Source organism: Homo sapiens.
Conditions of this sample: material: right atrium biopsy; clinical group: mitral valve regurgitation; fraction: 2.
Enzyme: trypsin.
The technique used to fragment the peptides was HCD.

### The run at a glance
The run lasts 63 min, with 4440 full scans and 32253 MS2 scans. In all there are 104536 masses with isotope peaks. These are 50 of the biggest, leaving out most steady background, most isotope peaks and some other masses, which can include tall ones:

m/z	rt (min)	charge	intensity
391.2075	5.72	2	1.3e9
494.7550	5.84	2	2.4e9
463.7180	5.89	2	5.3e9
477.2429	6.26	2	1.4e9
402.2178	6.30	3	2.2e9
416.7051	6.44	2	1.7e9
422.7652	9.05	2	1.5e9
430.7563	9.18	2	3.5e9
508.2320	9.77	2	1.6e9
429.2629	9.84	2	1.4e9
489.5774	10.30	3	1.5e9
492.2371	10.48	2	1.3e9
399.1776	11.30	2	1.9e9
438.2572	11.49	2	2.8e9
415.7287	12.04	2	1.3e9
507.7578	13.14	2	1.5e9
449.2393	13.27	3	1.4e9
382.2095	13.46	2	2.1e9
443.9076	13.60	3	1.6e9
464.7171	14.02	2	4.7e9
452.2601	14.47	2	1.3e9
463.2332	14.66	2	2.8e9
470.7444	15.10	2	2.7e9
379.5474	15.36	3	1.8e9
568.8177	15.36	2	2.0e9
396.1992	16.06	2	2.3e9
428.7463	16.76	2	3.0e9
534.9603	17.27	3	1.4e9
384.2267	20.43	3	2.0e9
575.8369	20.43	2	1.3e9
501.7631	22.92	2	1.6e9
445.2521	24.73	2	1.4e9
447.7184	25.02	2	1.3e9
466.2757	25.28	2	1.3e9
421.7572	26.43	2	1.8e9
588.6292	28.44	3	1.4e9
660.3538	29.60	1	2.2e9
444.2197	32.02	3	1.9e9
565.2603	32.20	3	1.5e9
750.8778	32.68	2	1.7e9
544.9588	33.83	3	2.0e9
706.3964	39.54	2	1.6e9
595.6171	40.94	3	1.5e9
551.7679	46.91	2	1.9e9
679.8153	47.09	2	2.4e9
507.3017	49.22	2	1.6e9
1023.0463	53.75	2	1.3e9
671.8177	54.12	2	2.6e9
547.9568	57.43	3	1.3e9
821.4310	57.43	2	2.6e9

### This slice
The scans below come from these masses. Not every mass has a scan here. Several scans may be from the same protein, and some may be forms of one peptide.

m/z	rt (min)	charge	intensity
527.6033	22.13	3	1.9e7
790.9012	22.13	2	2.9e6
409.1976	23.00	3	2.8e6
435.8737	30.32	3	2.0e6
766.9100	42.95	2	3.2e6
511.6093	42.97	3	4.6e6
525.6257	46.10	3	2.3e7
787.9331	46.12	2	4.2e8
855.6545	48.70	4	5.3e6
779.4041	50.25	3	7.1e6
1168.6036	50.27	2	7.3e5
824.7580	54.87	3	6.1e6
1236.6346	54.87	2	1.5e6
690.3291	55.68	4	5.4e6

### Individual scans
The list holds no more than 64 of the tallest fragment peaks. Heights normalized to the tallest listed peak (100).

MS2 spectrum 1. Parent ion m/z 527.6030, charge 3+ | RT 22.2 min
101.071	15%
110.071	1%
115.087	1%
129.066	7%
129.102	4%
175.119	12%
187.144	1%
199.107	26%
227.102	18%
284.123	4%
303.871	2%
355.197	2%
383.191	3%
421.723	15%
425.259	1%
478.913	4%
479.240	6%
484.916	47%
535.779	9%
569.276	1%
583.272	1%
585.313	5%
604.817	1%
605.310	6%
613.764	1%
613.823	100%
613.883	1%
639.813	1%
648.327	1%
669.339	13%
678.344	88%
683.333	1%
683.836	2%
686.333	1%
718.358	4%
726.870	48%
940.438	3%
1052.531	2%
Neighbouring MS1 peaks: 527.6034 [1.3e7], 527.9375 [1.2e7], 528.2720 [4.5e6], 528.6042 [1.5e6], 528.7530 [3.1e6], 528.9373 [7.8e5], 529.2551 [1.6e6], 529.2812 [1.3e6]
Fragment annotation: 101.071 [a2], 110.071 [Imm-H], 129.066 [b2], 175.119 [y1], 199.107 [internal PE-CO], 227.102 [internal PE], 284.123 [internal PEG], 383.191 [internal PEGV], 421.723 [y6(2+)], 425.259 [y3], 479.240 [y7(2+)], 484.916 [y12(3+)], 535.779 [y8(2+)], 585.313 [y9(2+)], 604.817 [y10-H2O(2+)], 605.310 [y10-NH3(2+)], 613.823 [y10(2+)], 669.339 [y11-H2O(2+)], 678.344 [y11(2+)], 686.333 [y5], 718.358 [y12-NH3(2+)], 726.870 [y12(2+)], 940.438 [y7-NH3], 1052.531 [y8-H2O]
Potential peptides:
1) GAPEGVIDRC[Carbamidomethyl]THIR, confident, 99%
From: Sarcoplasmic/endoplasmic reticulum calcium ATPase 2 (ATP2A2, P16615)

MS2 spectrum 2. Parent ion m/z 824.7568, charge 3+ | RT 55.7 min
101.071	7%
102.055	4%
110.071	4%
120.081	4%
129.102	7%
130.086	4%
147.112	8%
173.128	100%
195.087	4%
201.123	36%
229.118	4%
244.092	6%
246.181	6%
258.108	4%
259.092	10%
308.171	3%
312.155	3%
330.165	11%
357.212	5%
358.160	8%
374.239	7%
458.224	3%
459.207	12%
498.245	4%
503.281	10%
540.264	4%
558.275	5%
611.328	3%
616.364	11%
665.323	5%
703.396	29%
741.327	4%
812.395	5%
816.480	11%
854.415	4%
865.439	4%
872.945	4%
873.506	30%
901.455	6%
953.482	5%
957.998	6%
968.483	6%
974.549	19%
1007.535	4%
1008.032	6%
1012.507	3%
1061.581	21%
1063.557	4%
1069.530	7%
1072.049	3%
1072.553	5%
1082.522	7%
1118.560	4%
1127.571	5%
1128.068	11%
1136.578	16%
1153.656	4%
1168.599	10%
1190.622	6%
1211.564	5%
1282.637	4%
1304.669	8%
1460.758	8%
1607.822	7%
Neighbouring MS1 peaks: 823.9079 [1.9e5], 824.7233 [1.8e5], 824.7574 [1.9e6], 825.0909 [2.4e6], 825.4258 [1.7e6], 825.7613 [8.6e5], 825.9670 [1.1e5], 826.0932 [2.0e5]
Fragment annotation: 101.071 [Imm-Q], 102.055 [Imm-E], 110.071 [Imm-H], 120.081 [Imm-F], 129.102 [y1-H2O], 130.086 [y1-NH3], 147.112 [y1], 173.128 [a2], 195.087 [internal GH], 201.123 [b2], 229.118 [internal VE], 244.092 [internal NE], 246.181 [y2], 258.108 [internal EQ], 259.092 [internal EE], 308.171 [internal LGH], 312.155 [b3-H2O], 330.165 [b3], 357.212 [y3-NH3], 358.160 [internal VEE], 374.239 [y3], 458.224 [internal SLEQ], 459.207 [b4], 503.281 [y4], 540.264 [b5-H2O], 558.275 [b5], 616.364 [y5], 703.396 [y6], 816.480 [y7], 865.439 [b8], 872.945 [y16(2+)], 873.506 [y8], 901.455 [y17(2+)], 957.998 [y18(2+)], 974.549 [y9], 1007.535 [y19(2+)], 1008.032 [y19(2+) M+1], 1012.507 [b9], 1061.581 [y10], 1069.530 [b10], 1072.049 [y20(2+)], 1072.553 [y20(2+) M+1], 1127.571 [y21-H2O(2+)], 1128.068 [y21-NH3(2+)], 1136.578 [y21(2+)], 1168.599 [b11], 1190.622 [y11], 1282.637 [b12], 1304.669 [y12], 1460.758 [y14], 1607.822 [y15]
Potential peptides:
1) TVEEVLGHFGVNESTGLSLEQVK, confident, 99%
From: Sarcoplasmic/endoplasmic reticulum calcium ATPase 2 (ATP2A2, P16615)

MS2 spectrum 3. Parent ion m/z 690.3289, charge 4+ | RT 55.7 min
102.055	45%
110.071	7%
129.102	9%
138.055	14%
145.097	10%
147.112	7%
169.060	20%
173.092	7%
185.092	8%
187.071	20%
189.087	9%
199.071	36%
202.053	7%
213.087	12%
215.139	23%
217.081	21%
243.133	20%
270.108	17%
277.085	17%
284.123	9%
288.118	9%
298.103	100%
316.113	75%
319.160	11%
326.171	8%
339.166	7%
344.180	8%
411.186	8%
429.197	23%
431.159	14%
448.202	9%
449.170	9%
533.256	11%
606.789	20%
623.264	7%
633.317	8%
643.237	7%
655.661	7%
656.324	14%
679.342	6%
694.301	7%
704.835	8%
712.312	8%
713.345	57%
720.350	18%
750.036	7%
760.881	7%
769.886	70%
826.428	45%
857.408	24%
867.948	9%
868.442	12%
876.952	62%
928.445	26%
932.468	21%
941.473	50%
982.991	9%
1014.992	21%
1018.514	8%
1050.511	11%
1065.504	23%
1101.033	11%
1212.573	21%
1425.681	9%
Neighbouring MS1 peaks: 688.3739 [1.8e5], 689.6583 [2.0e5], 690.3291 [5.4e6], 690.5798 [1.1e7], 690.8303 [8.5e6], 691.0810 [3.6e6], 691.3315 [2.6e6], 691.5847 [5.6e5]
Fragment annotation: 102.055 [Imm-E], 110.071 [Imm-H], 129.102 [y1-H2O], 145.097 [internal TA-CO], 147.112 [y1], 169.060 [b2-H2O], 173.092 [internal TA], 187.071 [b2], 189.087 [internal SE-CO], 199.071 [internal SE-H2O], 215.139 [internal TL], 217.081 [internal SE], 243.133 [internal EL], 277.085 [internal M[Oxidation]E], 288.118 [a3], 298.103 [b3-H2O], 316.113 [b3], 319.160 [y3], 326.171 [internal LET-H2O], 344.180 [internal LET], 411.186 [b4-H2O], 429.197 [b4], 448.202 [y4], 449.170 [internal ETAM[Oxidation]], 533.256 [y10(2+)], 606.789 [y11(2+)], 633.317 [y6], 656.324 [y12(2+)], 704.835 [y13-NH3(2+)], 712.312 [b7-H2O], 713.345 [y13(2+)], 720.350 [y7], 760.881 [y14-H2O(2+)], 769.886 [y14(2+)], 826.428 [y15(2+)], 857.408 [y8], 867.948 [y16-H2O(2+)], 868.442 [y16-NH3(2+)], 876.952 [y16(2+)], 928.445 [y9], 932.468 [y17-H2O(2+)], 941.473 [y17(2+)], 982.991 [y18-CH4SO(2+)], 1014.992 [y18(2+)], 1018.514 [y19-CH4SO(2+)], 1050.511 [y19(2+)], 1065.504 [y10], 1101.033 [y20(2+)], 1212.573 [y11], 1425.681 [y13]
Potential peptides:
1) [Acetyl]-GSELETAM[Oxidation]ETLINVFHAHSGKEGDK, confident, 99%
From: Protein S100-A1 (S100A1, P23297)

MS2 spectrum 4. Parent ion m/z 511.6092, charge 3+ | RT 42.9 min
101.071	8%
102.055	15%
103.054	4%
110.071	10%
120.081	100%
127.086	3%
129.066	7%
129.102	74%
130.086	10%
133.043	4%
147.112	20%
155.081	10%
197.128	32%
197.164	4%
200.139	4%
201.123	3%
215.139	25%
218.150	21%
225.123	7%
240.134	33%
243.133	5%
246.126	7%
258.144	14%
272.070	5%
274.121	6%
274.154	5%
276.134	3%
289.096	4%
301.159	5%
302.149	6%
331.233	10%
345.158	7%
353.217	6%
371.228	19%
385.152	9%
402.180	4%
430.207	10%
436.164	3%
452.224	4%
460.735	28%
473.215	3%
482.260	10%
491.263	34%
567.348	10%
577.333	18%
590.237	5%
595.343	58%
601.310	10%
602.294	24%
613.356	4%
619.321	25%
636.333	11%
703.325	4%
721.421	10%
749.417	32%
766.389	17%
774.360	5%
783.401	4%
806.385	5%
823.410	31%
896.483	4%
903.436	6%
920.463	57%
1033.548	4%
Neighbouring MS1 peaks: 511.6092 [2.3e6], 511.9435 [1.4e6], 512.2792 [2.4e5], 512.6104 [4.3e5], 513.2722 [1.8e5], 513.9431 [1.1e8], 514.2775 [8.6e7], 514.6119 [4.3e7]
Fragment annotation: 101.071 [Imm-Q], 102.055 [a1], 120.081 [Imm-F], 127.086 [internal PG-CO], 129.102 [y1-H2O], 130.086 [y1-NH3], 133.043 [Imm-C(cam)], 147.112 [y1], 155.081 [internal PG], 200.139 [y2-H2O], 201.123 [y2-NH3], 215.139 [a2], 218.150 [y2], 225.123 [b2-H2O], 240.134 [internal EK-H2O], 243.133 [b2], 246.126 [internal C[Carbamidomethyl]L-CO], 258.144 [internal EK], 274.121 [internal C[Carbamidomethyl]L], 276.134 [internal FQ], 289.096 [internal QC[Carbamidomethyl]], 302.149 [internal PGF], 331.233 [y3], 345.158 [internal C[Carbamidomethyl]LA], 353.217 [internal LEK-H2O], 371.228 [internal LEK], 402.180 [internal QC[Carbamidomethyl]L], 430.207 [internal PGFQ], 436.164 [internal FQC[Carbamidomethyl]], 452.224 [y8-NH3(2+)], 460.735 [y8(2+)], 473.215 [internal QC[Carbamidomethyl]LA], 482.260 [b4-H2O], 491.263 [y4], 590.237 [internal PGFQC[Carbamidomethyl]], 595.343 [b5-H2O], 602.294 [y5-NH3], 613.356 [b5], 619.321 [y5], 703.325 [internal PGFQC[Carbamidomethyl]L], 749.417 [b7-H2O], 766.389 [y6], 806.385 [y7-NH3], 823.410 [y7], 896.483 [b8-H2O], 903.436 [y8-NH3], 920.463 [y8], 1033.548 [y9]
Potential peptides:
1) ELEKIPGFQC[Carbamidomethyl]LAK, confident, 99%
From: Serine hydrolase RBBP9 (RBBP9, O75884)

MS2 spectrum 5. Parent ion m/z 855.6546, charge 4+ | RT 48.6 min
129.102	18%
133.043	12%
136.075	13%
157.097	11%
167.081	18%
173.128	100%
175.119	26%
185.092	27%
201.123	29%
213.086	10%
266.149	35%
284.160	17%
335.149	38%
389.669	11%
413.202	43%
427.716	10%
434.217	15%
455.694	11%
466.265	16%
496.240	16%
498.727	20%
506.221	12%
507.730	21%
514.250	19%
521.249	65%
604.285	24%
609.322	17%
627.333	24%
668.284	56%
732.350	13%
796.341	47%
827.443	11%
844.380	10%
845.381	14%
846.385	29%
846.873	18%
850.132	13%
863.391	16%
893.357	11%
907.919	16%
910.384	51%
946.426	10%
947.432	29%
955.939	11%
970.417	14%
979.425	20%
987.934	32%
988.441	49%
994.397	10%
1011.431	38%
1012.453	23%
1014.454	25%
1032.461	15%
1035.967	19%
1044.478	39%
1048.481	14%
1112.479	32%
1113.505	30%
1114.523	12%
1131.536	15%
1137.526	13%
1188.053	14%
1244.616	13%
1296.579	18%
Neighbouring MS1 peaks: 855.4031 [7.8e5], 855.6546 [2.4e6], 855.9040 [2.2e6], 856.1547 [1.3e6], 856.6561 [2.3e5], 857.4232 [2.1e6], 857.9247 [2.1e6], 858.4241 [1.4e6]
Fragment annotation: 133.043 [Imm-C(cam)], 157.097 [internal PS-CO], 167.081 [internal PS-H2O], 173.128 [a2], 175.119 [y1], 185.092 [internal PS], 201.123 [b2], 266.149 [internal PSV-H2O], 284.160 [internal PSV], 335.149 [y2], 389.669 [y6-H2O(2+)], 413.202 [internal PSVE], 434.217 [y3], 455.694 [y7(2+)], 466.265 [b5-H2O], 506.221 [y8(2+)], 514.250 [internal PSVET], 521.249 [y4], 604.285 [y10-H2O(2+)], 627.333 [internal PSVETL], 668.284 [y5], 796.341 [y6], 827.443 [b8], 846.385 [y7-CH4SO], 893.357 [y7-NH3], 907.919 [y16(2+)], 910.384 [y7], 947.432 [y8-CH4SO], 955.939 [y17-CH4SO(2+)], 979.425 [y17-NH3(2+)], 987.934 [y17(2+)], 988.441 [y17(2+) M+1], 994.397 [y8-NH3], 1011.431 [y8], 1035.967 [y18-NH3(2+)], 1044.478 [y18(2+)], 1048.481 [y9-CH4SO], 1112.479 [y9], 1137.526 [y20(2+)], 1188.053 [y21(2+)], 1296.579 [y23(2+)]
Potential peptides:
1) SLPSVETLGC[Carbamidomethyl]TSVIC[Carbamidomethyl]SDKTGTLTTNQM[Oxidation]SVC[Carbamidomethyl]R isolated at M+1, confident, 99%
From: Sarcoplasmic/endoplasmic reticulum calcium ATPase 2 (ATP2A2, P16615) (or a close relative)

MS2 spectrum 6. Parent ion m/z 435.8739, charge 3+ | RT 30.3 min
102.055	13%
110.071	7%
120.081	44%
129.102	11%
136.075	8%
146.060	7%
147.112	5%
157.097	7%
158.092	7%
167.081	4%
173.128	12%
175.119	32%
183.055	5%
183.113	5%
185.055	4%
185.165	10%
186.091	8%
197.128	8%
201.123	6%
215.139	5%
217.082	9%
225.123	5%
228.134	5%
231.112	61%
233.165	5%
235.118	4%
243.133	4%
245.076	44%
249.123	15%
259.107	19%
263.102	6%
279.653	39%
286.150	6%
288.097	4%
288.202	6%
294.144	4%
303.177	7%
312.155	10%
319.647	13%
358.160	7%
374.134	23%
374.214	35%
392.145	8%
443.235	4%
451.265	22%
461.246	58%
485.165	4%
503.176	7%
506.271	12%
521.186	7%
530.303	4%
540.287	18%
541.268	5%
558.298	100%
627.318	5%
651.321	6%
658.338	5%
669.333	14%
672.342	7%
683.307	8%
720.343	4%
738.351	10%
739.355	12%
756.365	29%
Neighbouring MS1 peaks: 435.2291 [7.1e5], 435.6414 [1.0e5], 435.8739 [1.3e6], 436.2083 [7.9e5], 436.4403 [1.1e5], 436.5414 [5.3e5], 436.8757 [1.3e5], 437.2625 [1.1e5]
Fragment annotation: 102.055 [a1], 120.081 [Imm-F], 158.092 [y1-NH3], 175.119 [y1], 215.139 [internal EL-CO], 217.082 [internal DE-CO], 225.123 [internal EL-H2O], 228.134 [internal LN], 243.133 [internal EL], 245.076 [internal DE], 249.123 [a2], 259.107 [b2-H2O], 263.102 [internal FD], 279.653 [y5(2+)], 286.150 [y2-NH3], 303.177 [y2], 358.160 [internal DEL], 374.134 [b3-H2O], 374.214 [y3], 392.145 [b3], 443.235 [y4-H2O], 461.246 [y4], 503.176 [b4-H2O], 521.186 [b4], 540.287 [y5-H2O], 541.268 [y5-NH3], 558.298 [y5], 672.342 [y6]
Potential peptides:
1) EFDELNPSAQR, confident, 99%
From: Sarcoplasmic/endoplasmic reticulum calcium ATPase 2 (ATP2A2, P16615)

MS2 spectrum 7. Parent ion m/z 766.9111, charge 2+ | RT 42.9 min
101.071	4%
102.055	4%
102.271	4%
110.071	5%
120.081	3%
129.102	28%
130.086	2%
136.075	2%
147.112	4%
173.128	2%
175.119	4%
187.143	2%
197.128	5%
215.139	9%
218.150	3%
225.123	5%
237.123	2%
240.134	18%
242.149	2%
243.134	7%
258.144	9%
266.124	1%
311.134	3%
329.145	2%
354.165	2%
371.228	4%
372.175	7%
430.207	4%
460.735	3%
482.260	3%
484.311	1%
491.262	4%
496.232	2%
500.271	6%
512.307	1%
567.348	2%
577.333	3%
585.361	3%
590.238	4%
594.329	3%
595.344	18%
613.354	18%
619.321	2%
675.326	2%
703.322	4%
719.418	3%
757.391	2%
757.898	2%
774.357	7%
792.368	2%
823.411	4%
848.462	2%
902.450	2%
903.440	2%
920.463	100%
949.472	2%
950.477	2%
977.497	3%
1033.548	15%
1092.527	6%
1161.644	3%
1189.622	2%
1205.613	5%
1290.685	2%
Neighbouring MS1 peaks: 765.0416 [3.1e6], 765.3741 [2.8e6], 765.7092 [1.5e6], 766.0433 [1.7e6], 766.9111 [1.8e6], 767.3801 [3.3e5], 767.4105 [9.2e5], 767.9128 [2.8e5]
The same neutral mass as scan 4, in a different charge state and at about the same time. Recurring here: scan 4's y1, y2, y4, y5, y7, y8, y8(2+) and y9.
Fragment annotation: 101.071 [Imm-Q], 102.055 [a1], 120.081 [Imm-F], 129.102 [y1-H2O], 130.086 [y1-NH3], 147.112 [y1], 215.139 [a2], 218.150 [y2], 225.123 [b2-H2O], 240.134 [internal EK-H2O], 243.134 [b2], 258.144 [internal EK], 354.165 [b3-H2O], 371.228 [internal LEK], 372.175 [b3], 430.207 [internal PGFQ], 460.735 [y8(2+)], 482.260 [b4-H2O], 484.311 [internal LEKI], 491.262 [y4], 500.271 [b4], 585.361 [a5], 590.238 [internal PGFQC[Carbamidomethyl]], 595.344 [b5-H2O], 613.354 [b5], 619.321 [y5], 703.322 [internal PGFQC[Carbamidomethyl]L], 757.898 [precursor-H2O(2+)], 823.411 [y7], 903.440 [y8-NH3], 920.463 [y8], 1033.548 [y9], 1161.644 [y10], 1290.685 [y11]
Potential peptides:
1) ELEKIPGFQC[Carbamidomethyl]LAK, confident, 99%
From: Serine hydrolase RBBP9 (RBBP9, O75884)

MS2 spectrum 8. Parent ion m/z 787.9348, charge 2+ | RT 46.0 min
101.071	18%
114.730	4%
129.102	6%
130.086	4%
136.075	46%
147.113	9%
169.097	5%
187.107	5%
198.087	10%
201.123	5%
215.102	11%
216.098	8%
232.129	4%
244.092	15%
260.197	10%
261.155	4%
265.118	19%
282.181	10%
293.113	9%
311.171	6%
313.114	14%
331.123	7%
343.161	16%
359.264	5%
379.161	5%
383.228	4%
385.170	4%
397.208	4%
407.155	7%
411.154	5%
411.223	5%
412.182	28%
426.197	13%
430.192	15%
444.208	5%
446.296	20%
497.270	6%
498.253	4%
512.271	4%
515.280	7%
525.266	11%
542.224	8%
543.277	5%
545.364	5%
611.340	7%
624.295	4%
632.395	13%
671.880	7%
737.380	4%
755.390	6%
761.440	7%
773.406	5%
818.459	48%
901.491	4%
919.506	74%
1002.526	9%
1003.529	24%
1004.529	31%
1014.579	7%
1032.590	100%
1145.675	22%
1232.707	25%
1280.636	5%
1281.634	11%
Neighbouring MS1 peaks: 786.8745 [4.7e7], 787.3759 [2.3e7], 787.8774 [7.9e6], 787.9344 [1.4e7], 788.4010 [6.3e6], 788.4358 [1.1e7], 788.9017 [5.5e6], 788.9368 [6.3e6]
Fragment annotation: 101.071 [Imm-Q], 129.102 [y1-H2O], 130.086 [y1-NH3], 147.113 [y1], 187.107 [a2], 198.087 [internal QS-H2O], 201.123 [internal SI], 215.102 [b2], 216.098 [internal QS], 244.092 [internal DQ], 260.197 [y2], 313.114 [internal DQS-H2O], 331.123 [internal DQS], 343.161 [b3], 359.264 [y3], 412.182 [b4-H2O], 430.192 [b4], 444.208 [internal DQSI], 446.296 [y4], 515.280 [a5], 525.266 [b5-H2O], 543.277 [b5], 545.364 [y5], 632.395 [y6], 671.880 [y13-H2O(2+)], 761.440 [y7], 818.459 [y8], 901.491 [y9-H2O], 919.506 [y9], 1014.579 [y10-H2O], 1032.590 [y10], 1145.675 [y11], 1232.707 [y12]
Potential peptides:
1) VDQSILTGESVSVIK, confident, 99%
From: Sarcoplasmic/endoplasmic reticulum calcium ATPase 2 (ATP2A2, P16615) (or a close relative)

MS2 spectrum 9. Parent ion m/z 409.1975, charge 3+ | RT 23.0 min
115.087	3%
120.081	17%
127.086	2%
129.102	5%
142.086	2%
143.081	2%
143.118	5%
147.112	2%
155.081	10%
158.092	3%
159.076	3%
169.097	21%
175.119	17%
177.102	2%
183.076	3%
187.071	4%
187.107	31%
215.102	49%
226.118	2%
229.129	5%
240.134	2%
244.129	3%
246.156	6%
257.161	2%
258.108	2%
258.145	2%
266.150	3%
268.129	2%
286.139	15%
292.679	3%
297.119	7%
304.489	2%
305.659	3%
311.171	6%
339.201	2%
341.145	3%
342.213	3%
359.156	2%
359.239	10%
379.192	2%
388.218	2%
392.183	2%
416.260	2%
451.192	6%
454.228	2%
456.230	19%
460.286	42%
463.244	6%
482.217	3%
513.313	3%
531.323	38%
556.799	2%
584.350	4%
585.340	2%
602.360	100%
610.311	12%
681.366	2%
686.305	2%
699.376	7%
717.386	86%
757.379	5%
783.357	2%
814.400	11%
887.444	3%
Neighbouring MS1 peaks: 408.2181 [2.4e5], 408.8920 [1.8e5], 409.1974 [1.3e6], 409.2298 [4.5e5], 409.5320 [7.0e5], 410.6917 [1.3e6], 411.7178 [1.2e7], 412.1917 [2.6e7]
Fragment annotation: 120.081 [Imm-F], 129.102 [y1-H2O], 147.112 [y1], 183.076 [b2-NH3], 297.119 [b3-H2O], 304.489 [y7(3+)], 305.659 [y4(2+)], 379.192 [y5(2+)], 451.192 [b5-H2O], 456.230 [y7(2+)], 463.244 [y3], 610.311 [y4], 757.379 [y5], 814.400 [y6]
Potential peptides:
1) QADPGFFC[Carbamidomethyl]RK, fairly confident, 90%
From: Phosphomevalonate kinase (PMVK, Q15126)

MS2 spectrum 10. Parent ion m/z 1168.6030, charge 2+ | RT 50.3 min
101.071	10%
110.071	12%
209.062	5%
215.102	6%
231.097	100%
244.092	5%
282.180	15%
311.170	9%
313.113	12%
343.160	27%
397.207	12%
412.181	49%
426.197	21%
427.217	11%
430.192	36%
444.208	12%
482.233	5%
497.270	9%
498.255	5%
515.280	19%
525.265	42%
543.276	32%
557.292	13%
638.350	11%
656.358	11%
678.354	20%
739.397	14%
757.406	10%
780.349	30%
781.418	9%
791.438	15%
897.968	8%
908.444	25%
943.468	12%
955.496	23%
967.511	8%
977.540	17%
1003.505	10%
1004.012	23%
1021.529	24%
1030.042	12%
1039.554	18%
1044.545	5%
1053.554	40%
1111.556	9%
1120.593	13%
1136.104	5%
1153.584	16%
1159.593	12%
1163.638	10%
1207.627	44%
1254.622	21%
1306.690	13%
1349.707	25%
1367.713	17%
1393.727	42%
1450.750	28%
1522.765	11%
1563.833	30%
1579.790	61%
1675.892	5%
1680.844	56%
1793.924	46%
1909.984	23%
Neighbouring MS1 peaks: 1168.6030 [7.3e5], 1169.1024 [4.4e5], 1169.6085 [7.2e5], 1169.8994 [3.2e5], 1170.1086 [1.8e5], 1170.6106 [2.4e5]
Compared with scan 8, this peptide measures about 761.34 Da heavier. The peaks in common include that scan's b2, b3, b4 and b5. Moved by the same mass: scan 8's y1 to 908.444 (y8 here), y2 to 1021.529 (y9 here), y3 to 1120.593 (y10 here), y4 to 1207.627 (y11 here), y5 to 1306.690 (y12 here).
Fragment annotation: 101.071 [Imm-Q], 110.071 [Imm-H], 215.102 [b2], 231.097 [y2], 244.092 [internal DQ], 343.160 [b3], 412.181 [b4-H2O], 427.217 [y4], 430.192 [b4], 444.208 [internal DQSI], 482.233 [internal KHTD], 515.280 [a5], 525.265 [b5-H2O], 543.276 [b5], 638.350 [b6-H2O], 656.358 [b6], 739.397 [b7-H2O], 757.406 [b7], 780.349 [y7], 908.444 [y8], 943.468 [b9], 955.496 [b18(2+)], 1004.012 [b19(2+)], 1021.529 [y9], 1044.545 [b20-H2O(2+)], 1053.554 [b20(2+)], 1111.556 [b11-H2O], 1120.593 [y10], 1159.593 [precursor-H2O(2+)], 1207.627 [y11], 1306.690 [y12], 1393.727 [y13], 1522.765 [y14], 1579.790 [y15], 1675.892 [b16-H2O], 1680.844 [y16], 1793.924 [y17], 1909.984 [b18]
Potential peptides:
1) VDQSILTGESVSVIKHTDPVPD, confident, 99%
From: Sarcoplasmic/endoplasmic reticulum calcium ATPase 2 (ATP2A2, P16615)

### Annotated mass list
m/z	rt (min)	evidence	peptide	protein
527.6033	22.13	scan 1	GAPEGVIDRC[Carbamidomethyl]THIR	ATP2A2
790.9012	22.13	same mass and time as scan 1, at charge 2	GAPEGVIDRC[Carbamidomethyl]THIR	ATP2A2
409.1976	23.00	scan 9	QADPGFFC[Carbamidomethyl]RK	PMVK
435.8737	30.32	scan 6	EFDELNPSAQR	ATP2A2
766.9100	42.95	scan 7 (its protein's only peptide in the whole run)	ELEKIPGFQC[Carbamidomethyl]LAK	RBBP9 (rests on one peptide)
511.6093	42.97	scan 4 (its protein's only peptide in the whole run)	ELEKIPGFQC[Carbamidomethyl]LAK	RBBP9 (rests on one peptide)
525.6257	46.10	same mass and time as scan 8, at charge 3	VDQSILTGESVSVIK	ATP2A2 (or a close relative)
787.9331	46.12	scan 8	VDQSILTGESVSVIK	ATP2A2 (or a close relative)
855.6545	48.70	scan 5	SLPSVETLGC[Carbamidomethyl]TSVIC[Carbamidomethyl]SDKTGTLTTNQM[Oxidation]SVC[Carbamidomethyl]R isolated at M+1	ATP2A2 (or a close relative)
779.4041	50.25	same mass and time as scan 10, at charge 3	VDQSILTGESVSVIKHTDPVPD	ATP2A2
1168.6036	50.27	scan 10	VDQSILTGESVSVIKHTDPVPD	ATP2A2
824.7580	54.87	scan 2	TVEEVLGHFGVNESTGLSLEQVK	ATP2A2
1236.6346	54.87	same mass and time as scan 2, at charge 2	TVEEVLGHFGVNESTGLSLEQVK	ATP2A2
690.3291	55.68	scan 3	[Acetyl]-GSELETAM[Oxidation]ETLINVFHAHSGKEGDK	S100A1

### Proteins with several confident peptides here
- Scans 1, 2, 5, 6, 8 and 10: 6 peptides of Sarcoplasmic/endoplasmic reticulum calcium ATPase 2 (ATP2A2, P16615). These scans cover residues 8-30, 175-196, 335-365, 515-528 and 656-666 of its 1042 residues. 2 of the peptides could also come from a close relative.